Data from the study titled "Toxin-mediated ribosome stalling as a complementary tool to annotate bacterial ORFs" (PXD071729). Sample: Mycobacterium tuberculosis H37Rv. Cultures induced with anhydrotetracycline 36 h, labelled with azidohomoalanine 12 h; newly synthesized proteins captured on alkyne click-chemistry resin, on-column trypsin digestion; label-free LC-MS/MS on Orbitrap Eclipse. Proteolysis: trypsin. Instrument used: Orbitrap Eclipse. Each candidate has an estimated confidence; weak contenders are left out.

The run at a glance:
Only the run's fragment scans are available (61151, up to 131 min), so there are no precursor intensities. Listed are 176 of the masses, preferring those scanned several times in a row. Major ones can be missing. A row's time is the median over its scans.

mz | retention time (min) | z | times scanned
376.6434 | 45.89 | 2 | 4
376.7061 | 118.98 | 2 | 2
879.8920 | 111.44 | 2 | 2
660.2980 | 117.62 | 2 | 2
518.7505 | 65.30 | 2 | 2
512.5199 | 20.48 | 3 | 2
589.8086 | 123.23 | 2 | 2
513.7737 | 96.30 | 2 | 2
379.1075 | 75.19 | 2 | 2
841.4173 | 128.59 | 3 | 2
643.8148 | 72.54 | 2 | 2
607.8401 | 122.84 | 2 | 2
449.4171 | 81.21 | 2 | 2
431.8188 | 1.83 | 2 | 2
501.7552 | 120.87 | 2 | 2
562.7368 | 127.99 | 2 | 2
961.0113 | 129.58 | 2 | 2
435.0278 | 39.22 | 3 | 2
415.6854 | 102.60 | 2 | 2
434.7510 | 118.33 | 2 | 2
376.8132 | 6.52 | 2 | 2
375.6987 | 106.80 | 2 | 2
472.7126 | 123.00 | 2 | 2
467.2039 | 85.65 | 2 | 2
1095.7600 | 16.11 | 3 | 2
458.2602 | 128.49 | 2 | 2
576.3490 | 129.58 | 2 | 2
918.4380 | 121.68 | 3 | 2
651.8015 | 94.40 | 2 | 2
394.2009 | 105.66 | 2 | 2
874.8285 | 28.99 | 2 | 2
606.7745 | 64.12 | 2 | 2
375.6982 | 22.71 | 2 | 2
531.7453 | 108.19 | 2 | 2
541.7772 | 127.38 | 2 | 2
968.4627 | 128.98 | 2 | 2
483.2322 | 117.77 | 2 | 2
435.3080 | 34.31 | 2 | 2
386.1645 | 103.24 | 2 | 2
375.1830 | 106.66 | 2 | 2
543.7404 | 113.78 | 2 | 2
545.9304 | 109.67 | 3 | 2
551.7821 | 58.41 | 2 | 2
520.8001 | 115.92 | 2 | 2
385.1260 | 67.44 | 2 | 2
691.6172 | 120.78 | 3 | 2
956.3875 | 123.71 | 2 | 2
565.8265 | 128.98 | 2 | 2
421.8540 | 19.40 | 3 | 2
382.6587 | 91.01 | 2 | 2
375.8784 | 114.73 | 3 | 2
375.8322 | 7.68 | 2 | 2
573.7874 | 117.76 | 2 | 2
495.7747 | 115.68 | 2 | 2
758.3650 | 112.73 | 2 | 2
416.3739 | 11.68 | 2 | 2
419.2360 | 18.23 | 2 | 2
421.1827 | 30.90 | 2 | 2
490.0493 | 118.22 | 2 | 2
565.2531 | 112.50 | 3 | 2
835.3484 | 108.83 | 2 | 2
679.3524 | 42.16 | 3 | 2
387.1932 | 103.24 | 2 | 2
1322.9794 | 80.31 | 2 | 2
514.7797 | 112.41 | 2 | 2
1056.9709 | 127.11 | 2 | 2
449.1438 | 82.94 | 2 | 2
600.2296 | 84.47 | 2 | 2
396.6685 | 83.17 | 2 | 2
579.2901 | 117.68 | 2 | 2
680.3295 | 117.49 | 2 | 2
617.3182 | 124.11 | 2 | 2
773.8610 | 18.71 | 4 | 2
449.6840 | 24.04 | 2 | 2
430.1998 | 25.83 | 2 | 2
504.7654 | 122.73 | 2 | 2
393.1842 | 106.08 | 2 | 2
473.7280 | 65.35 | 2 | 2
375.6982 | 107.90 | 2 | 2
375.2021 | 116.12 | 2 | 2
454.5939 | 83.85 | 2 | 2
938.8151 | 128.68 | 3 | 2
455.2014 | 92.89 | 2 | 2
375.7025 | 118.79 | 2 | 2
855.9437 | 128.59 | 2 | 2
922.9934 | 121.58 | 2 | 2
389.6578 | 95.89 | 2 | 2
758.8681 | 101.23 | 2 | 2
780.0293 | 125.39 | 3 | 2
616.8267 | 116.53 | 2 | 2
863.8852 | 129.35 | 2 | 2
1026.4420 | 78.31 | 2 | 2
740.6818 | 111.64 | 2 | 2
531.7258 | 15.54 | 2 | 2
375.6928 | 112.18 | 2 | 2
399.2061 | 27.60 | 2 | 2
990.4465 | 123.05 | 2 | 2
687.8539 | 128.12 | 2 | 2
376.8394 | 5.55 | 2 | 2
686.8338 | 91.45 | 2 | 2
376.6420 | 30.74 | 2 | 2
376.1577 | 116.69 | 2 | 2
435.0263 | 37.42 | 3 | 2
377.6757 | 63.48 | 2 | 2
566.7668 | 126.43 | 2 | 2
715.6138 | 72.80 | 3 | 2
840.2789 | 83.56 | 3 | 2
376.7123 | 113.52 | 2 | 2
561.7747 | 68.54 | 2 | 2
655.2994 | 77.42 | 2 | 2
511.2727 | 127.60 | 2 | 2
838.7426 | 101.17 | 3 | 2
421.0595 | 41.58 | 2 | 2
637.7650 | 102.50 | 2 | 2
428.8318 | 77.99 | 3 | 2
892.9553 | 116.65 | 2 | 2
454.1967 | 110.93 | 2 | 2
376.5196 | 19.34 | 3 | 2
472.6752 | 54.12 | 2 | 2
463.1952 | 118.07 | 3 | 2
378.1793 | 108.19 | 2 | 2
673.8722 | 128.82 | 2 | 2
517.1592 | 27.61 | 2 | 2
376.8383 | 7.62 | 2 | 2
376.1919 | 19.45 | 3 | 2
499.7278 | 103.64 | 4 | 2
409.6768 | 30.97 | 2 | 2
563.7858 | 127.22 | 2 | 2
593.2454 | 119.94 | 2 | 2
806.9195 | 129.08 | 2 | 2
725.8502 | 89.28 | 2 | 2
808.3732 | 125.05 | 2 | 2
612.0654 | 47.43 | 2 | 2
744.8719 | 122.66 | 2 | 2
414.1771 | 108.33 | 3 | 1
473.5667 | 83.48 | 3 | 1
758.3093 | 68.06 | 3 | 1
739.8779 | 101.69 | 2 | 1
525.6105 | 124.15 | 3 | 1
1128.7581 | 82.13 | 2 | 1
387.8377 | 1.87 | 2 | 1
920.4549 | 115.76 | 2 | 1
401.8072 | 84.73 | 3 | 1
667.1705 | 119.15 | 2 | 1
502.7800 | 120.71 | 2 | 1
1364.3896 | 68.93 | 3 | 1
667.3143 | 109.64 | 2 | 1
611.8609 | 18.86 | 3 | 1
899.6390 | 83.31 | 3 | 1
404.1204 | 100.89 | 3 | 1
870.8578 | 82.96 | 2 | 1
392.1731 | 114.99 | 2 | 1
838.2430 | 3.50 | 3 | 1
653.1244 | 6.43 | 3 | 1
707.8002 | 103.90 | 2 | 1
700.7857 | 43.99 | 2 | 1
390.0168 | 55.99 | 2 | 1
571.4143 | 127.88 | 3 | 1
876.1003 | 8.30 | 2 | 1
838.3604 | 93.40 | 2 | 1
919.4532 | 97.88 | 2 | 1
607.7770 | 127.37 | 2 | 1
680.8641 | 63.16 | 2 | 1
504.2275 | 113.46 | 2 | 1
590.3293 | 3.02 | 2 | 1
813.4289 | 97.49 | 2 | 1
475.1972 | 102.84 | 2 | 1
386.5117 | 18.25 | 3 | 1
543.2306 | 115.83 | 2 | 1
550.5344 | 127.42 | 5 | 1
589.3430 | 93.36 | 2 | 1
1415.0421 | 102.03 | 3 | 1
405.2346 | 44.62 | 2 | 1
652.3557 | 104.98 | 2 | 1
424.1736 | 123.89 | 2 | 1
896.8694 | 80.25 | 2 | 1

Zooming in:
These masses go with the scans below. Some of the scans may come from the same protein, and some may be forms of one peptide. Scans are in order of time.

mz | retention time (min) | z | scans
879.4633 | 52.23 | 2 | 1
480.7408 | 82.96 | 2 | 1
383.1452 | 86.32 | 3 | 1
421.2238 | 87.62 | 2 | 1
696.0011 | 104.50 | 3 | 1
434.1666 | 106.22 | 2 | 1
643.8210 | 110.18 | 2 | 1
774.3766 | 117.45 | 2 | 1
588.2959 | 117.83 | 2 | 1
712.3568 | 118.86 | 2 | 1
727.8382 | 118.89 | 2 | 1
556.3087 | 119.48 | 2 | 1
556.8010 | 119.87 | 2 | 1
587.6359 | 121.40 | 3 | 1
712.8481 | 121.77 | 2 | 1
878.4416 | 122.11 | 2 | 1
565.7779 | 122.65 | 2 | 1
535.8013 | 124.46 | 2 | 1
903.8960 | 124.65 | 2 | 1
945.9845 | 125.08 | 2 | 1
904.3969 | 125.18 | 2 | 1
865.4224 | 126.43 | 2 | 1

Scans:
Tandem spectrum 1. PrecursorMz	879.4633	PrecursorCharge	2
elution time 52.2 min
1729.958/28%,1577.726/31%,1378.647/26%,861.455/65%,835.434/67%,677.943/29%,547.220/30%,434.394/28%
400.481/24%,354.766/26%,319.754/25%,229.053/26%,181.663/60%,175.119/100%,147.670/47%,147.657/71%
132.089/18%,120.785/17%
Hits: no reliable match

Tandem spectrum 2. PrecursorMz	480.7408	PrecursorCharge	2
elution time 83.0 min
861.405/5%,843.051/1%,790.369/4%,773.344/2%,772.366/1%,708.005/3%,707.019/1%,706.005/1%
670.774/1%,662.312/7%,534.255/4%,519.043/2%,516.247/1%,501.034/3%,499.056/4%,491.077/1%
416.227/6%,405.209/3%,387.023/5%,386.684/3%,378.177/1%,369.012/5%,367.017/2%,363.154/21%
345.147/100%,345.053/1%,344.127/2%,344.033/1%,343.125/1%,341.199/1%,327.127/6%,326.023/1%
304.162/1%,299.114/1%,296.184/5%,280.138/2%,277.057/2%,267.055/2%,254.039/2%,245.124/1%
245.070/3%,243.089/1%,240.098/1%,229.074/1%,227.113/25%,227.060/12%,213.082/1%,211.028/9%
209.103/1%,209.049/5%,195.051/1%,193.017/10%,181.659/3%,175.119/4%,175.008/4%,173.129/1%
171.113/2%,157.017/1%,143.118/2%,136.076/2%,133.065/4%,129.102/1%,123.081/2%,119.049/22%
Hits:
- VAQQETER, probability 90%
Protein: Valine--tRNA ligase (valS, P9WFS9)
Identified fragments: {"143.118": "a_2", "171.113": "b_2", "175.119": "y_1", "304.162": "y_2", "386.684": "y_6-H2O^2", "405.209": "y_3", "534.255": "y_4", "662.312": "y_5", "772.366": "y_6-H2O", "773.344": "y_6-NH3", "790.369": "y_6", "861.405": "y_7"}

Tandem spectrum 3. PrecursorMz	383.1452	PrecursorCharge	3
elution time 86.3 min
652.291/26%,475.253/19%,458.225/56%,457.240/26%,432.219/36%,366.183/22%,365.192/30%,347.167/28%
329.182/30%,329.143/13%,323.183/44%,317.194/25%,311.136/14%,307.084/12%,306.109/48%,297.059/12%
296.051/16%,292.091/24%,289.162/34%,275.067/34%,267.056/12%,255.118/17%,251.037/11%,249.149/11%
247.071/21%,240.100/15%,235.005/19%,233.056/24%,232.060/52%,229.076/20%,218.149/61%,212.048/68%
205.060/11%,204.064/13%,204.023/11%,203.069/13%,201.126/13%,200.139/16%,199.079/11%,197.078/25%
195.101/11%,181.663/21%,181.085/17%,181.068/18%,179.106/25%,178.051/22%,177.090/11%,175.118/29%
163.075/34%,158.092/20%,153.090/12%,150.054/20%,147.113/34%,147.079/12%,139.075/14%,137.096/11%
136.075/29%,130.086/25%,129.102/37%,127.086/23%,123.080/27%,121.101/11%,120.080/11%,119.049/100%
Hits: unassigned

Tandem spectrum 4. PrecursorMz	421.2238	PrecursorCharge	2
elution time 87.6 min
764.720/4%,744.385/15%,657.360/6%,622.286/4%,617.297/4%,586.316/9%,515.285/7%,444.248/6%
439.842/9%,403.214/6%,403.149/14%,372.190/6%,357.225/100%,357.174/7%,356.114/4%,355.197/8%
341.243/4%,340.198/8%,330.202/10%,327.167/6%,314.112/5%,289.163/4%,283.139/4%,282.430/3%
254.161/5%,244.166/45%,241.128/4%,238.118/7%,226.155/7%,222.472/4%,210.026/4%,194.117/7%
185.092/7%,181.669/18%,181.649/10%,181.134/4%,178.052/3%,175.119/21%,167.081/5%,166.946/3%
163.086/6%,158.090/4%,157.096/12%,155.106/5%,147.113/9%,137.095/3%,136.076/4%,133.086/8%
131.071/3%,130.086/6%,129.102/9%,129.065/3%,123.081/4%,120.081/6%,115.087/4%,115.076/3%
Hits:
- PSAAAAEPK, probability 99%
Protein: DNA polymerase III subunit gamma/tau (dnaX, P9WNT9)
Identified fragments: {"129.102": "y_1-H2O", "130.086": "y_1-NH3", "147.113": "y_1", "157.096": "a_2", "167.081": "b_2-H2O", "185.092": "b_2", "226.155": "y_2-H2O", "238.118": "b_3-H2O", "244.166": "y_2", "327.167": "b_4", "355.197": "y_3-H2O", "444.248": "y_4", "515.285": "y_5", "586.316": "y_6", "657.360": "y_7", "744.385": "y_8"}

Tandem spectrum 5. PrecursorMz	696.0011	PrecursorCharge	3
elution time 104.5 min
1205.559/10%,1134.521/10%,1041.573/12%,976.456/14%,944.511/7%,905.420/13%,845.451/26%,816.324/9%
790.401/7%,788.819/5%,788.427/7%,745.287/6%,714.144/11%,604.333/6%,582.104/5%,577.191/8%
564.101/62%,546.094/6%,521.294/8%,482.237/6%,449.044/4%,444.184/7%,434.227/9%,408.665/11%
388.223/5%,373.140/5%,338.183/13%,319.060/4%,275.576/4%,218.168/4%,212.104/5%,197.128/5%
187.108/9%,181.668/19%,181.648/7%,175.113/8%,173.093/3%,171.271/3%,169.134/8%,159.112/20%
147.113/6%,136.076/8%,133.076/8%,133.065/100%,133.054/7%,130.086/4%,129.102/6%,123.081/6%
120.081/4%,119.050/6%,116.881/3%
Hits:
- C[Carbamidomethyl]ETGEPAAAASPVGGGANVATAK, probability 90%
Protein: DNA polymerase III subunit gamma/tau (dnaX, P9WNT9)
Identified fragments: {"129.102": "y_1-H2O", "130.086": "y_1-NH3", "147.113": "y_1", "187.108": "y_4-NH3^2", "521.294": "y_12^2", "577.191": "b_5", "745.287": "b_7", "788.427": "y_9", "816.324": "b_8", "845.451": "y_10", "944.511": "y_11", "1041.573": "y_12"}
Looks chimeric with: SVAGTADDAAVEGTK/2 at m/z 696.34, with y_4 434.227, y_6 604.333, y_8 790.401, y_9 905.420, y_10 976.456

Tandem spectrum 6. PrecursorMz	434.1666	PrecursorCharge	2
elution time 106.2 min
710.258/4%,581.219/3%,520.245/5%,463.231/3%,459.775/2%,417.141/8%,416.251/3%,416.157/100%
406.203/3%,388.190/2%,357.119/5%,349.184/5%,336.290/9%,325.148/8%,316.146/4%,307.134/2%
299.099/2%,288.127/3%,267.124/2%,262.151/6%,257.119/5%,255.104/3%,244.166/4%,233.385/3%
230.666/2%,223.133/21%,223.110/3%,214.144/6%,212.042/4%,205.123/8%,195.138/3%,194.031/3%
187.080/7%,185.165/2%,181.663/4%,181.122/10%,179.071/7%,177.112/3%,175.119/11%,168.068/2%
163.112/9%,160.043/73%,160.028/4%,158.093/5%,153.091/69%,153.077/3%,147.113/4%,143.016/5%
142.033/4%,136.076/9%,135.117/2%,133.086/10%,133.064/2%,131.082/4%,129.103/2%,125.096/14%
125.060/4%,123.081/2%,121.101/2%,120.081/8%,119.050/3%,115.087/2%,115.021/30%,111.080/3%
Hits: unknown

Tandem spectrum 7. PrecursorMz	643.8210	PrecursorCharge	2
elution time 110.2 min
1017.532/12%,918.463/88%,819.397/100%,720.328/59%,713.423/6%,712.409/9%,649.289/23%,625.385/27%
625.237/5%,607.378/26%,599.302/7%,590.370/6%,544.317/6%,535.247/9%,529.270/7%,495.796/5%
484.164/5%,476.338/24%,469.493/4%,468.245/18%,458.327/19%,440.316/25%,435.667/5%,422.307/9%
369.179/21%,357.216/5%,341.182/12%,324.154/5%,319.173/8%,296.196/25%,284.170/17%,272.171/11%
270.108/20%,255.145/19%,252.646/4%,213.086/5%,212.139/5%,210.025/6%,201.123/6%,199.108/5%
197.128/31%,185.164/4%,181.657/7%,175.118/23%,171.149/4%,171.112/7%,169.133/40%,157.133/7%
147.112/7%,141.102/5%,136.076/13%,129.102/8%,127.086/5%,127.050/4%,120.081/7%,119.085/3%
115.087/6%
Hits:
- GDPVVVANSEGSR, probability 99%
Protein: Chaperone protein DnaK (dnaK, P9WMJ9)
Identified fragments: {"169.133": "internal-PV-CO", "171.112": "internal-VA", "175.118": "y_1", "197.128": "internal-PV", "213.086": "internal-DP", "270.108": "b_3", "296.196": "internal-PVV", "319.173": "y_3", "341.182": "a_4", "369.179": "b_4", "468.245": "b_5", "535.247": "y_5", "649.289": "y_6", "720.328": "y_7", "819.397": "y_8", "918.463": "y_9", "1017.532": "y_10"}

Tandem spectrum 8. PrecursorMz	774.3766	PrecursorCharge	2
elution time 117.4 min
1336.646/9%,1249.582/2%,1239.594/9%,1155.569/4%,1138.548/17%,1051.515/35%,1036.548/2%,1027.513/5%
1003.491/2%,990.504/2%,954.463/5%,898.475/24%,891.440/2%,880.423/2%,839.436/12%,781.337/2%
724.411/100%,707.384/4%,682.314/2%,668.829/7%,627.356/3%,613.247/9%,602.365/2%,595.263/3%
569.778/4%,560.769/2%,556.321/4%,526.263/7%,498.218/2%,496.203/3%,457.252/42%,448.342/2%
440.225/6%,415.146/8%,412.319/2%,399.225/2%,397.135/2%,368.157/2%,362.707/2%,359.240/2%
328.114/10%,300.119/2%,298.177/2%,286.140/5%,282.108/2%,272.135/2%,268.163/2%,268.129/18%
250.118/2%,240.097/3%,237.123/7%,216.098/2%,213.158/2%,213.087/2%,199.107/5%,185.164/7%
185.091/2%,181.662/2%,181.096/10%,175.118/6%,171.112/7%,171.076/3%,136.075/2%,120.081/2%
Hits:
- TYQQEPGNAAEALR, probability 90%
Protein: Delta-aminolevulinic acid dehydratase (hemB, P9WMP5)
Identified fragments: {"136.075": "imm(Y)", "175.118": "y_1", "237.123": "a_2", "359.240": "y_3", "569.778": "y_11-NH3^2", "898.475": "y_9", "1027.513": "y_10", "1138.548": "y_11-NH3", "1155.569": "y_11"}
Looks chimeric with: LVPTSPDDPAVPANR/2 at m/z 774.90, with b_2 213.158, y_4 457.252, y_5 556.321, y_6 627.356, y_7 724.411, y_8 839.436, y_9 954.463, y_10 1051.515, y_12 1239.594, y_13 1336.646

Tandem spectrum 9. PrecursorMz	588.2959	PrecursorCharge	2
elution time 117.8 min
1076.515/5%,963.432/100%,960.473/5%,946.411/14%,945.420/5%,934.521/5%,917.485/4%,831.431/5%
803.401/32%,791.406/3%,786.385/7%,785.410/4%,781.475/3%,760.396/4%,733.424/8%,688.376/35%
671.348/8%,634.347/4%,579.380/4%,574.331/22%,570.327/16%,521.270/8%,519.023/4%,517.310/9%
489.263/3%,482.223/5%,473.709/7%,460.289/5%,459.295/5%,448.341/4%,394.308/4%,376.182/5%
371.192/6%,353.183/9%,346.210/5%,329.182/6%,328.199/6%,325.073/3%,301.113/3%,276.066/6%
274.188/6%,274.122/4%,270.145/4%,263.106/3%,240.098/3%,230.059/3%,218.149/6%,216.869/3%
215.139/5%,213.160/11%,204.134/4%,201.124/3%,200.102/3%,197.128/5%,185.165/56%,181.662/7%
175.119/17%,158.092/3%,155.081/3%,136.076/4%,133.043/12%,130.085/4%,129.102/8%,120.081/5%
Hits:
- VIC[Carbamidomethyl]DNGGSVVR, probability 99%
Protein: Conserved protein (Rv0911, I6XA34)
Identified fragments: {"133.043": "imm(C(cam))", "158.092": "y_1-NH3", "175.119": "y_1", "185.165": "a_2", "213.160": "b_2", "274.122": "internal-IC[Carbamidomethyl]", "274.188": "y_2", "276.066": "internal-C[Carbamidomethyl]D", "460.289": "y_4", "473.709": "y_9-NH3^2", "482.223": "y_9^2", "517.310": "y_5", "574.331": "y_6", "671.348": "y_7-NH3", "688.376": "y_7", "803.401": "y_8", "945.420": "y_9-H2O", "946.411": "y_9-NH3", "963.432": "y_9", "1076.515": "y_10"}

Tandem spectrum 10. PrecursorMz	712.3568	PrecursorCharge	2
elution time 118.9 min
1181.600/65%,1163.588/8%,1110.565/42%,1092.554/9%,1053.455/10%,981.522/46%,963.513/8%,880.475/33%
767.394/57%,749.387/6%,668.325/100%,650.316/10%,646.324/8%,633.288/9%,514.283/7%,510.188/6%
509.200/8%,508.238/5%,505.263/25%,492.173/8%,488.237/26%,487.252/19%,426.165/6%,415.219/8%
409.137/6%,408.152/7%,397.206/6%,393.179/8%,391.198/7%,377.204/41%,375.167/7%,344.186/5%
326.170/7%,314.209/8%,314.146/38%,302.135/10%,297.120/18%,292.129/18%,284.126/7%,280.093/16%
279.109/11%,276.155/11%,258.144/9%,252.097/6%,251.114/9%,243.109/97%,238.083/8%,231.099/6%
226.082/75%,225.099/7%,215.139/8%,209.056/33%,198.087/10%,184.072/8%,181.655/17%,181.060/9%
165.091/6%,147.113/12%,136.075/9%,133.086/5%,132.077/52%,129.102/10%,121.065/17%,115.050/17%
Hits:
- NQAETLVYQTEK, probability 99%
Protein: Chaperone protein DnaK (dnaK, P9WMJ9)
Identified fragments: {"129.102": "y_1-H2O", "136.075": "imm(Y)", "147.113": "y_1", "215.139": "internal-TL", "225.099": "b_2-H2O", "226.082": "b_2-NH3", "231.099": "internal-ET", "243.109": "b_2", "258.144": "y_2-H2O", "276.155": "y_2", "284.126": "internal-AET-H2O", "292.129": "internal-YQ", "297.120": "b_3-NH3", "302.135": "internal-AET", "314.146": "b_3", "314.209": "internal-TLV", "375.167": "internal-YQT-H2O", "377.204": "y_3", "391.198": "internal-VYQ", "393.179": "internal-YQT", "415.219": "internal-AETL", "426.165": "b_4-NH3", "487.252": "y_4-H2O", "488.237": "y_4-NH3", "505.263": "y_4", "646.324": "y_11-H2O^2", "650.316": "y_5-H2O", "668.325": "y_5", "749.387": "y_6-H2O", "767.394": "y_6", "880.475": "y_7", "963.513": "y_8-H2O", "981.522": "y_8", "1092.554": "y_9-H2O", "1110.565": "y_9", "1163.588": "y_10-H2O", "1181.600": "y_10"}

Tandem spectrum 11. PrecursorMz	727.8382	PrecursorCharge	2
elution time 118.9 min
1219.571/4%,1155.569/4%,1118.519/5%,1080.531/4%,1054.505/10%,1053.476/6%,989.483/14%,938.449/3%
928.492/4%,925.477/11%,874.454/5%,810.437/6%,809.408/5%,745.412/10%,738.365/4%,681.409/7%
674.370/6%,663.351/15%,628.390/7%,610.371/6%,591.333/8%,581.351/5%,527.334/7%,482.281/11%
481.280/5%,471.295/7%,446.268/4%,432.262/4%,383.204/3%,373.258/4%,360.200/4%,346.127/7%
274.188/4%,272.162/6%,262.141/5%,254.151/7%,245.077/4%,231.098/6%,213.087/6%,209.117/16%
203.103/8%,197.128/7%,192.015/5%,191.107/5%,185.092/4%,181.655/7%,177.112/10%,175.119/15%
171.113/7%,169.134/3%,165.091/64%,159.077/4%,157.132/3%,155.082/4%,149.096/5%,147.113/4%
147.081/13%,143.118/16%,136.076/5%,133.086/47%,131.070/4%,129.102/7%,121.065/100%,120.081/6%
Hits: unidentified
Seems to contain ions of: GLTEDEAM[Oxidation]AM[Oxidation]VVR/2 at m/z 727.34, with b_2 171.113, y_1 175.119, b_3 272.162, y_2 274.188, y_3 373.258, y_6 738.365, y_8 938.449, y_9 1053.476

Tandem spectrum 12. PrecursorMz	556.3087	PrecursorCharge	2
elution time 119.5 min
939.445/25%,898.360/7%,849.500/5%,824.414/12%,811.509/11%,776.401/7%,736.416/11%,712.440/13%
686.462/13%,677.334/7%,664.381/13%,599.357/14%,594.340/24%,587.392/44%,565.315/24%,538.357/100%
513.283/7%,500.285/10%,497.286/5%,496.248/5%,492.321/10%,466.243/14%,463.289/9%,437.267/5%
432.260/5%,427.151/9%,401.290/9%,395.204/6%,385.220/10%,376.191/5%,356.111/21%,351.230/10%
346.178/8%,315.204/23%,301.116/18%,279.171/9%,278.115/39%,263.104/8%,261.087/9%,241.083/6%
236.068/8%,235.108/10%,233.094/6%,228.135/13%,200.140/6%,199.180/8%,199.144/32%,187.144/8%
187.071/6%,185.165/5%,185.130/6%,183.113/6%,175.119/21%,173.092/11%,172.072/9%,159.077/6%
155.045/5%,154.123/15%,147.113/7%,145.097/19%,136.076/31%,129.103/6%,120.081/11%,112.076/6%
Hits:
- NGEVLVGQPAK, probability 90%
Protein: Chaperone protein DnaK (dnaK, P9WMJ9)
Identified fragments: {"129.103": "y_1-H2O", "147.113": "y_1", "155.045": "b_2-NH3", "172.072": "b_2", "200.140": "y_2-H2O", "301.116": "b_3", "315.204": "y_3", "496.248": "b_5-NH3", "500.285": "y_5", "599.357": "y_6", "712.440": "y_7", "811.509": "y_8"}
Looks chimeric with: TADC[Carbamidomethyl]VVAGYR/2 at m/z 556.26, with b_2 173.092, y_1 175.119, y_3 395.204, y_4 466.243, y_5 565.315, y_6 664.381, y_7 824.414, y_8 939.445

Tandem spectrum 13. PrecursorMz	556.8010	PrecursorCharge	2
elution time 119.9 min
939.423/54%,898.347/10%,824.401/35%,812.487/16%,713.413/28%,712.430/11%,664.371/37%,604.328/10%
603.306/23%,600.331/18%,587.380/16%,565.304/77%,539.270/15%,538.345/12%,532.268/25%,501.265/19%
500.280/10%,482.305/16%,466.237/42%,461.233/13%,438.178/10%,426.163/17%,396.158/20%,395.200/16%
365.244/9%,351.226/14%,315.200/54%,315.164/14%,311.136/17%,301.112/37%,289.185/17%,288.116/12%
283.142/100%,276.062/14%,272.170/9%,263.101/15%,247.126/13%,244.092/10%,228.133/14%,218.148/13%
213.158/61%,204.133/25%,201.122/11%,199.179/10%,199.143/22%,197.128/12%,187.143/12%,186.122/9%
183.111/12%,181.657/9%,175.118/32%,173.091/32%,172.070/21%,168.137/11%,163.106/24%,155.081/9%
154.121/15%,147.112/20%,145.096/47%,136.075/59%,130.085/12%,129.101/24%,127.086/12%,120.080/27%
Relative to scan 12, this peptide measures about 0.98 Da heavier. Shared peaks include that scan's b_2, b_3, y_1 and y_3. Moved by the same mass: scan 12's y_5 to 501.265, y_6 to 600.331, y_7 to 713.413, y_8 to 812.487.
Hits:
- NGEVLVGQ[Deamidated]PAK, probability 95%
Protein: Chaperone protein DnaK (dnaK, P9WMJ9)
Identified fragments: {"129.101": "y_1-H2O", "130.085": "y_1-NH3", "147.112": "y_1", "172.070": "b_2", "201.122": "y_2-NH3", "218.148": "y_2", "301.112": "b_3", "315.200": "y_3", "501.265": "y_5", "600.331": "y_6", "713.413": "y_7", "812.487": "y_8"}

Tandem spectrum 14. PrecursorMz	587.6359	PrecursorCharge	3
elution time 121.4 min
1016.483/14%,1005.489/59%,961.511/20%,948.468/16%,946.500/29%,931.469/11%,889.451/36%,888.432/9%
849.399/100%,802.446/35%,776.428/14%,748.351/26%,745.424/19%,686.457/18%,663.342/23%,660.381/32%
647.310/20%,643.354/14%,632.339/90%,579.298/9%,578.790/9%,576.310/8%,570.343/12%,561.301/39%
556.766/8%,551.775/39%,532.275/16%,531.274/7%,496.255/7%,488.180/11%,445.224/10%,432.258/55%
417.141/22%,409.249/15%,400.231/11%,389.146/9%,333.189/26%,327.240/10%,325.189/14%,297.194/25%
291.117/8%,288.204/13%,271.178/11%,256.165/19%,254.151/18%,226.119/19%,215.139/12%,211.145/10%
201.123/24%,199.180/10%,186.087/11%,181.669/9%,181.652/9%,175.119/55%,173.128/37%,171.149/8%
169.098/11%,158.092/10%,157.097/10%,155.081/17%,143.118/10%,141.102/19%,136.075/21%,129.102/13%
Hits:
- VGVVGAGQM[Oxidation]GSGIAEVSAR, probability 99%
Protein: 3-hydroxybutyryl-CoA dehydrogenase (fadB2, P9WNP7)
Identified fragments: {"129.102": "a_2", "157.097": "b_2", "158.092": "y_1-NH3", "175.119": "y_1", "186.087": "internal-GAG", "256.165": "b_3", "333.189": "y_3", "432.258": "y_4", "561.301": "y_5", "632.339": "y_6", "745.424": "y_7", "802.446": "y_8", "946.500": "y_10", "1016.483": "b_12"}
Looks chimeric with: LTGQLSSVASGR/2 at m/z 588.32, with b_2 215.139, y_6 576.310, y_7 663.342, y_8 776.428, y_10 961.511

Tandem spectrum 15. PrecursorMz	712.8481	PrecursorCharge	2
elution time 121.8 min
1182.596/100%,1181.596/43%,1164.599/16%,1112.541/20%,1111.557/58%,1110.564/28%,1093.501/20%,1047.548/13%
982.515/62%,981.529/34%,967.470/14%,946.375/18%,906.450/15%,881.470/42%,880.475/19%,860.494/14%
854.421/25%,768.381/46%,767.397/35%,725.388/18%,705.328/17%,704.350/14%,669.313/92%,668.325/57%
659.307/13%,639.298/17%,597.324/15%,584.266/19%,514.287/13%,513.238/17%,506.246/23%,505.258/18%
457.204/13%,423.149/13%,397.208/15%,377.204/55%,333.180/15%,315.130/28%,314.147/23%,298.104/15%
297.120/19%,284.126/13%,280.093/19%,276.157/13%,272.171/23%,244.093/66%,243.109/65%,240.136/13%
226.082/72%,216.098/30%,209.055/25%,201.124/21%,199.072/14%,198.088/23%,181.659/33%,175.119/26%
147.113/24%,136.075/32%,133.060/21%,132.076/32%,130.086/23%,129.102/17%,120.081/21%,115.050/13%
Against scan 10, this peptide measures about 0.98 Da heavier. Recurring here: that scan's b_2, b_3, y_1, y_2 and y_3. Moved by the same mass: scan 10's y_4 to 506.246, y_5 to 669.313, y_6 to 768.381, y_7 to 881.470, y_8 to 982.515.
Hits:
- NQAETLVYQ[Deamidated]TEK, probability 98%
Protein: Chaperone protein DnaK (dnaK, P9WMJ9)
Identified fragments: {"129.102": "y_1-H2O", "130.086": "y_1-NH3", "136.075": "imm(Y)", "147.113": "y_1", "226.082": "b_2-NH3", "243.109": "b_2", "276.157": "y_2", "297.120": "b_3-NH3", "314.147": "b_3", "377.204": "y_3", "506.246": "y_4", "669.313": "y_5", "768.381": "y_6", "881.470": "y_7", "982.515": "y_8", "1111.557": "y_9", "1182.596": "y_10"}

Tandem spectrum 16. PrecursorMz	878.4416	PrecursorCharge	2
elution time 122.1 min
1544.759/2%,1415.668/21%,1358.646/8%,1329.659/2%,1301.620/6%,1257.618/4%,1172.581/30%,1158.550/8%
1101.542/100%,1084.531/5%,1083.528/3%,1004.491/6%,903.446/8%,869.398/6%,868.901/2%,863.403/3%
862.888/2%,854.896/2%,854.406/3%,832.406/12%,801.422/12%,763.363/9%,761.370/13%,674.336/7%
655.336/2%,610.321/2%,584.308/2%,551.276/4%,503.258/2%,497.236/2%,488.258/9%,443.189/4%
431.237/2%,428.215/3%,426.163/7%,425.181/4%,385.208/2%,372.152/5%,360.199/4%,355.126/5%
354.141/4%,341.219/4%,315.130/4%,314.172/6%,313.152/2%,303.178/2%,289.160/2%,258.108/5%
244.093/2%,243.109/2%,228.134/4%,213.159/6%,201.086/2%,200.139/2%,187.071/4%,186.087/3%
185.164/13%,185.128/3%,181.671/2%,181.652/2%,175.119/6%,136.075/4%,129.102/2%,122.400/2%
Hits:
- LVQGGEAPTAASWGAANR, probability 99%
Protein: Glutamine synthetase (glnA2, P9WN37)
Identified fragments: {"175.119": "y_1", "185.164": "a_2", "186.087": "internal-QG", "187.071": "internal-GE", "200.139": "internal-VQ-CO", "201.086": "internal-EA", "213.159": "b_2", "228.134": "internal-VQ", "243.109": "internal-QGG", "244.093": "internal-GGE", "258.108": "internal-GEA", "289.160": "y_2", "315.130": "internal-GGEA", "341.219": "b_3", "360.199": "y_3", "372.152": "internal-QGGE", "428.215": "internal-PTAAS", "431.237": "y_4", "488.258": "y_5", "551.276": "y_11^2", "584.308": "b_6", "655.336": "b_7", "674.336": "y_6", "761.370": "y_7", "763.363": "y_16-H2O^2", "832.406": "y_8", "903.446": "y_9", "1004.491": "y_10", "1083.528": "y_11-H2O", "1101.542": "y_11", "1172.581": "y_12", "1301.620": "y_13", "1358.646": "y_14", "1415.668": "y_15"}

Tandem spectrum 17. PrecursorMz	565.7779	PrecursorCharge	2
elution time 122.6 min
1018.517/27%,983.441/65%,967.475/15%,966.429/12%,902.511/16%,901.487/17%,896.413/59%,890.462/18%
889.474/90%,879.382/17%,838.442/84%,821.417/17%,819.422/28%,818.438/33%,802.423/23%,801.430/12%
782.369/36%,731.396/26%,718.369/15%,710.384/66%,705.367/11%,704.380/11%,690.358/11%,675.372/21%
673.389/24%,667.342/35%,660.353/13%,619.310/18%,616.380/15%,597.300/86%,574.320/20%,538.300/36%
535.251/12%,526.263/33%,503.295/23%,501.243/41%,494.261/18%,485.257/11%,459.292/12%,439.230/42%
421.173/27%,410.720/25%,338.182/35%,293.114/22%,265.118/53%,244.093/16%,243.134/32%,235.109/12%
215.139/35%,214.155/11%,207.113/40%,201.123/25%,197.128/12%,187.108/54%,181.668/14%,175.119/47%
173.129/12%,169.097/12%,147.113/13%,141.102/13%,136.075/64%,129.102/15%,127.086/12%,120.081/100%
Hits:
- YEQIASTYR, probability 99%
Protein: Uncharacterized protein (Rv2342, P95238)
Identified fragments: {"136.075": "imm(Y)", "175.119": "y_1", "265.118": "a_2", "293.114": "b_2", "338.182": "y_2", "410.720": "y_7-H2O^2", "421.173": "b_3", "439.230": "y_3", "526.263": "y_4", "597.300": "y_5", "710.384": "y_6", "821.417": "y_7-NH3", "838.442": "y_7"}
Looks chimeric with: FSNDEVTYR/2 at m/z 565.76, with b_2 235.109, y_4 538.300, y_5 667.342, y_6 782.369, y_7 896.413, y_8 983.441

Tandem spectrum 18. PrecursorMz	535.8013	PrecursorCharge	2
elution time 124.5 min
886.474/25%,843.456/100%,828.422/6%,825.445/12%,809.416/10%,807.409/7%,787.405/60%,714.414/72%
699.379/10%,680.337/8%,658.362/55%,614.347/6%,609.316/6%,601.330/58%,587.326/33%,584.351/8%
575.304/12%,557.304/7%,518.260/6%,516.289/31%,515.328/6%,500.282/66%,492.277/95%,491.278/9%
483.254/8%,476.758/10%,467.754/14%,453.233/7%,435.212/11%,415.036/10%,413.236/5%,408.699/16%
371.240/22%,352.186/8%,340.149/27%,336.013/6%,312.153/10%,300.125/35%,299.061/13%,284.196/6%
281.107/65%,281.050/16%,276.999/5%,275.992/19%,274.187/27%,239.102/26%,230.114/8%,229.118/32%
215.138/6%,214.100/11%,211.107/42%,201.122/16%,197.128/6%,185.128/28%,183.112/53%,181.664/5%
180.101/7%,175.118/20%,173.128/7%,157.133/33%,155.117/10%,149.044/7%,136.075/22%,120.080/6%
Hits:
- ALVEAAGGQVR, probability 99%
Protein: Putative succinyl-diaminopimelate desuccinylase DapE (dapE, P9WHS9)
Identified fragments: {"157.133": "a_2", "175.118": "y_1", "185.128": "b_2", "274.187": "y_2", "284.196": "b_3", "413.236": "b_4", "491.278": "y_10-H2O^2", "500.282": "y_10^2", "516.289": "y_5", "587.326": "y_6", "658.362": "y_7", "787.405": "y_8", "886.474": "y_9"}
Looks chimeric with: TQVTIAYEDNVPVR/3 at m/z 535.61, with b_2 230.114, y_3 371.240, y_5 584.351, b_6 614.347, y_6 699.379, y_7 828.422

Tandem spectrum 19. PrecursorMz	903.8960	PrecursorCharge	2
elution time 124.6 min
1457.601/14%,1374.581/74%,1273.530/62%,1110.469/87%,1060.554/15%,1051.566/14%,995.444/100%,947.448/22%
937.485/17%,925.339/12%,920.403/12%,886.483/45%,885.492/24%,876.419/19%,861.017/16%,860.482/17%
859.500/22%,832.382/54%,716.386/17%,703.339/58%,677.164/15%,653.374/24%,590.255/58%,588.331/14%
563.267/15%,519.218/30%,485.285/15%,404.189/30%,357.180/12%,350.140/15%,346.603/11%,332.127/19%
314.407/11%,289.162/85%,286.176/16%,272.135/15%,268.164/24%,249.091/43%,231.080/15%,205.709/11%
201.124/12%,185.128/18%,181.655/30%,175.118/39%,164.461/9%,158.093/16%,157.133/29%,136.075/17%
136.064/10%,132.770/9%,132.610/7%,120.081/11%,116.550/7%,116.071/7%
Hits:
- ALTM[Oxidation]TYDYELADDNR, probability 99%
Protein: NADH-quinone oxidoreductase subunit I (nuoI, P9WJG9)
Identified fragments: {"136.075": "imm(Y)", "157.133": "a_2", "158.093": "y_1-NH3", "175.118": "y_1", "185.128": "b_2", "231.080": "internal-TM[Oxidation]-H2O", "249.091": "internal-TM[Oxidation]", "268.164": "b_3-H2O", "272.135": "y_2-NH3", "286.176": "b_3", "289.162": "y_2", "332.127": "internal-TM[Oxidation]T-H2O", "350.140": "internal-TM[Oxidation]T", "404.189": "y_3", "519.218": "y_4", "590.255": "y_5", "703.339": "y_6", "832.382": "y_7", "995.444": "y_8", "1110.469": "y_9", "1273.530": "y_10", "1374.581": "y_11"}

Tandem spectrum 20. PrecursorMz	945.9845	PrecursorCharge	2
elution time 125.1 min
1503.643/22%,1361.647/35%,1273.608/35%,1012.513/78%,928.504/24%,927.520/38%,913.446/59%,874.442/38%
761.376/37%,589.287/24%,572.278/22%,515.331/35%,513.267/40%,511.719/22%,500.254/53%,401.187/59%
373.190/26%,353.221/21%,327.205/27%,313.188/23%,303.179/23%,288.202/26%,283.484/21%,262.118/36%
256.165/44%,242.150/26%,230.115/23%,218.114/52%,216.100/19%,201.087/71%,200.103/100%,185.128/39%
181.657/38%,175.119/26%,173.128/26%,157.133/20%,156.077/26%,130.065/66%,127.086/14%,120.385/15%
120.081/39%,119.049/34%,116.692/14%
Hits:
- LAAAADPM[Oxidation]GVVFNLSSLQA, probability 90%
Protein: Conserved protein (Rv0911, I6XA34)
Identified fragments: {"120.081": "imm(F)", "157.133": "a_2", "185.128": "b_2", "200.103": "y_2-H2O", "201.087": "y_2-NH3", "218.114": "y_2", "256.165": "b_3", "313.188": "y_3-H2O", "327.205": "b_4", "401.187": "internal-PM[Oxidation]GV", "500.254": "internal-PM[Oxidation]GVV", "513.267": "b_6", "913.446": "b_10", "1012.513": "b_11"}

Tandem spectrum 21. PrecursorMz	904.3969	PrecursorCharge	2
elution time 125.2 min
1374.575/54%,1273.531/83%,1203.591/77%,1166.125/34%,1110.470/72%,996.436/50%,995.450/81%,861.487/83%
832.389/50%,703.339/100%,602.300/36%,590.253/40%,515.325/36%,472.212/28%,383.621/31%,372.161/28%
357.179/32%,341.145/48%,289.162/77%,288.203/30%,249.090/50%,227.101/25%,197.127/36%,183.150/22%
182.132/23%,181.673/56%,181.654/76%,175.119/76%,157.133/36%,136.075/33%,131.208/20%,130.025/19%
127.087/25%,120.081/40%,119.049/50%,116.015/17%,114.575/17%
Hits:
- ALTM[Oxidation]TYDYELADDNR selected as M+1, probability 99%
Protein: NADH-quinone oxidoreductase subunit I (nuoI, P9WJG9)
Identified fragments: {"136.075": "imm(Y)", "157.133": "a_2", "175.119": "y_1", "249.090": "internal-TM[Oxidation]", "289.162": "y_2", "590.253": "y_5", "703.339": "y_6", "832.389": "y_7", "995.450": "y_8", "1110.470": "y_9", "1273.531": "y_10", "1374.575": "y_11"}

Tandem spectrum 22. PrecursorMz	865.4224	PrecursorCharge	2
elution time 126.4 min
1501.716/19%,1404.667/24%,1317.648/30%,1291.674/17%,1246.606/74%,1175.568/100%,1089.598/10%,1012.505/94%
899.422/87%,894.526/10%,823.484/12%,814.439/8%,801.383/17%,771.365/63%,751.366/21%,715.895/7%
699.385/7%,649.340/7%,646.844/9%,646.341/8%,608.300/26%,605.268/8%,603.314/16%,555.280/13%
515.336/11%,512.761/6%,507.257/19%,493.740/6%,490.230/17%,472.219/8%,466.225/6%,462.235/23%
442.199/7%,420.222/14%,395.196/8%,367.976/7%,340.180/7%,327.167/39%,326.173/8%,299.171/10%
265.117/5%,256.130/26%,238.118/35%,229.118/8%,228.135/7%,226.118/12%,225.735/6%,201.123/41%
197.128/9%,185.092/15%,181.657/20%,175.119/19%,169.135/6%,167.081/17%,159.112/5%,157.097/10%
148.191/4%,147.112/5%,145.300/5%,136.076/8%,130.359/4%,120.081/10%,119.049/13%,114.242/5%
Hits:
- DLPSAAYLQYTSGSTR, probability 99%
Protein: Putative fatty-acid--CoA ligase FadD21 (fadD21, P9WQ49)
Identified fragments: {"136.076": "imm(Y)", "157.097": "internal-PS-CO", "167.081": "internal-PS-H2O", "175.119": "y_1", "185.092": "internal-PS", "201.123": "a_2", "229.118": "b_2", "238.118": "internal-PSA-H2O", "256.130": "internal-PSA", "265.117": "internal-YT", "326.173": "b_3", "327.167": "internal-PSAA", "395.196": "b_4-H2O", "420.222": "y_4", "466.225": "b_5-H2O", "490.230": "y_5-NH3", "507.257": "y_5", "555.280": "b_6", "603.314": "internal-PSAAYL", "608.300": "y_6", "751.366": "y_14^2", "771.365": "y_7", "899.422": "y_8", "1012.505": "y_9", "1175.568": "y_10", "1246.606": "y_11", "1317.648": "y_12", "1404.667": "y_13", "1501.716": "y_14"}

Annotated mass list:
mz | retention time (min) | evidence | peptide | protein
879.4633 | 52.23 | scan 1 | unknown | -
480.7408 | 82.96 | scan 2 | VAQQETER | valS
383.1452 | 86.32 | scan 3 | unknown | -
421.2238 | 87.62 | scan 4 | PSAAAAEPK | dnaX
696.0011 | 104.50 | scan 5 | C[Carbamidomethyl]ETGEPAAAASPVGGGANVATAK | dnaX
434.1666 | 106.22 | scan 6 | unknown | -
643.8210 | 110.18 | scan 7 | GDPVVVANSEGSR | dnaK
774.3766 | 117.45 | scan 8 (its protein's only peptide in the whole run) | TYQQEPGNAAEALR | hemB (rests on one peptide)
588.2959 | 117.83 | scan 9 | VIC[Carbamidomethyl]DNGGSVVR | Conserved protein (I6XA34)
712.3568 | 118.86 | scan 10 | NQAETLVYQTEK | dnaK
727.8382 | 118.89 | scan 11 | unknown | -
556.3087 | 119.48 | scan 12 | NGEVLVGQPAK | dnaK
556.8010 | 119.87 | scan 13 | NGEVLVGQ[Deamidated]PAK | dnaK
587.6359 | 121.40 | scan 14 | VGVVGAGQM[Oxidation]GSGIAEVSAR | fadB2
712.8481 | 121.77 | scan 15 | NQAETLVYQ[Deamidated]TEK | dnaK
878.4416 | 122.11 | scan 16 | LVQGGEAPTAASWGAANR | glnA2
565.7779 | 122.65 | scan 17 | YEQIASTYR | Uncharacterized protein (P95238)
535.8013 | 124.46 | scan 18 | ALVEAAGGQVR | dapE
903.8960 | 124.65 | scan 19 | ALTM[Oxidation]TYDYELADDNR | nuoI
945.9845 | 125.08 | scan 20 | LAAAADPM[Oxidation]GVVFNLSSLQA | Conserved protein (I6XA34)
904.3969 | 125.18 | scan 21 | ALTM[Oxidation]TYDYELADDNR selected as M+1 | nuoI
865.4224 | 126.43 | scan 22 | DLPSAAYLQYTSGSTR | fadD21

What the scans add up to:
- Scans 4 and 5: 2 peptides of DNA polymerase III subunit gamma/tau (dnaX, P9WNT9). These scans cover residues 396-404 and 502-524 of its 578 residues.
- Scans 7, 10, 12, 13 and 15: 3 peptides of Chaperone protein DnaK (dnaK, P9WMJ9). These scans cover residues 22-34, 45-55 and 511-522 of its 625 residues.
- Scans 9 and 20: 2 peptides of Conserved protein (Rv0911, I6XA34). These scans cover residues 219-229 and 239-257 of its 257 residues.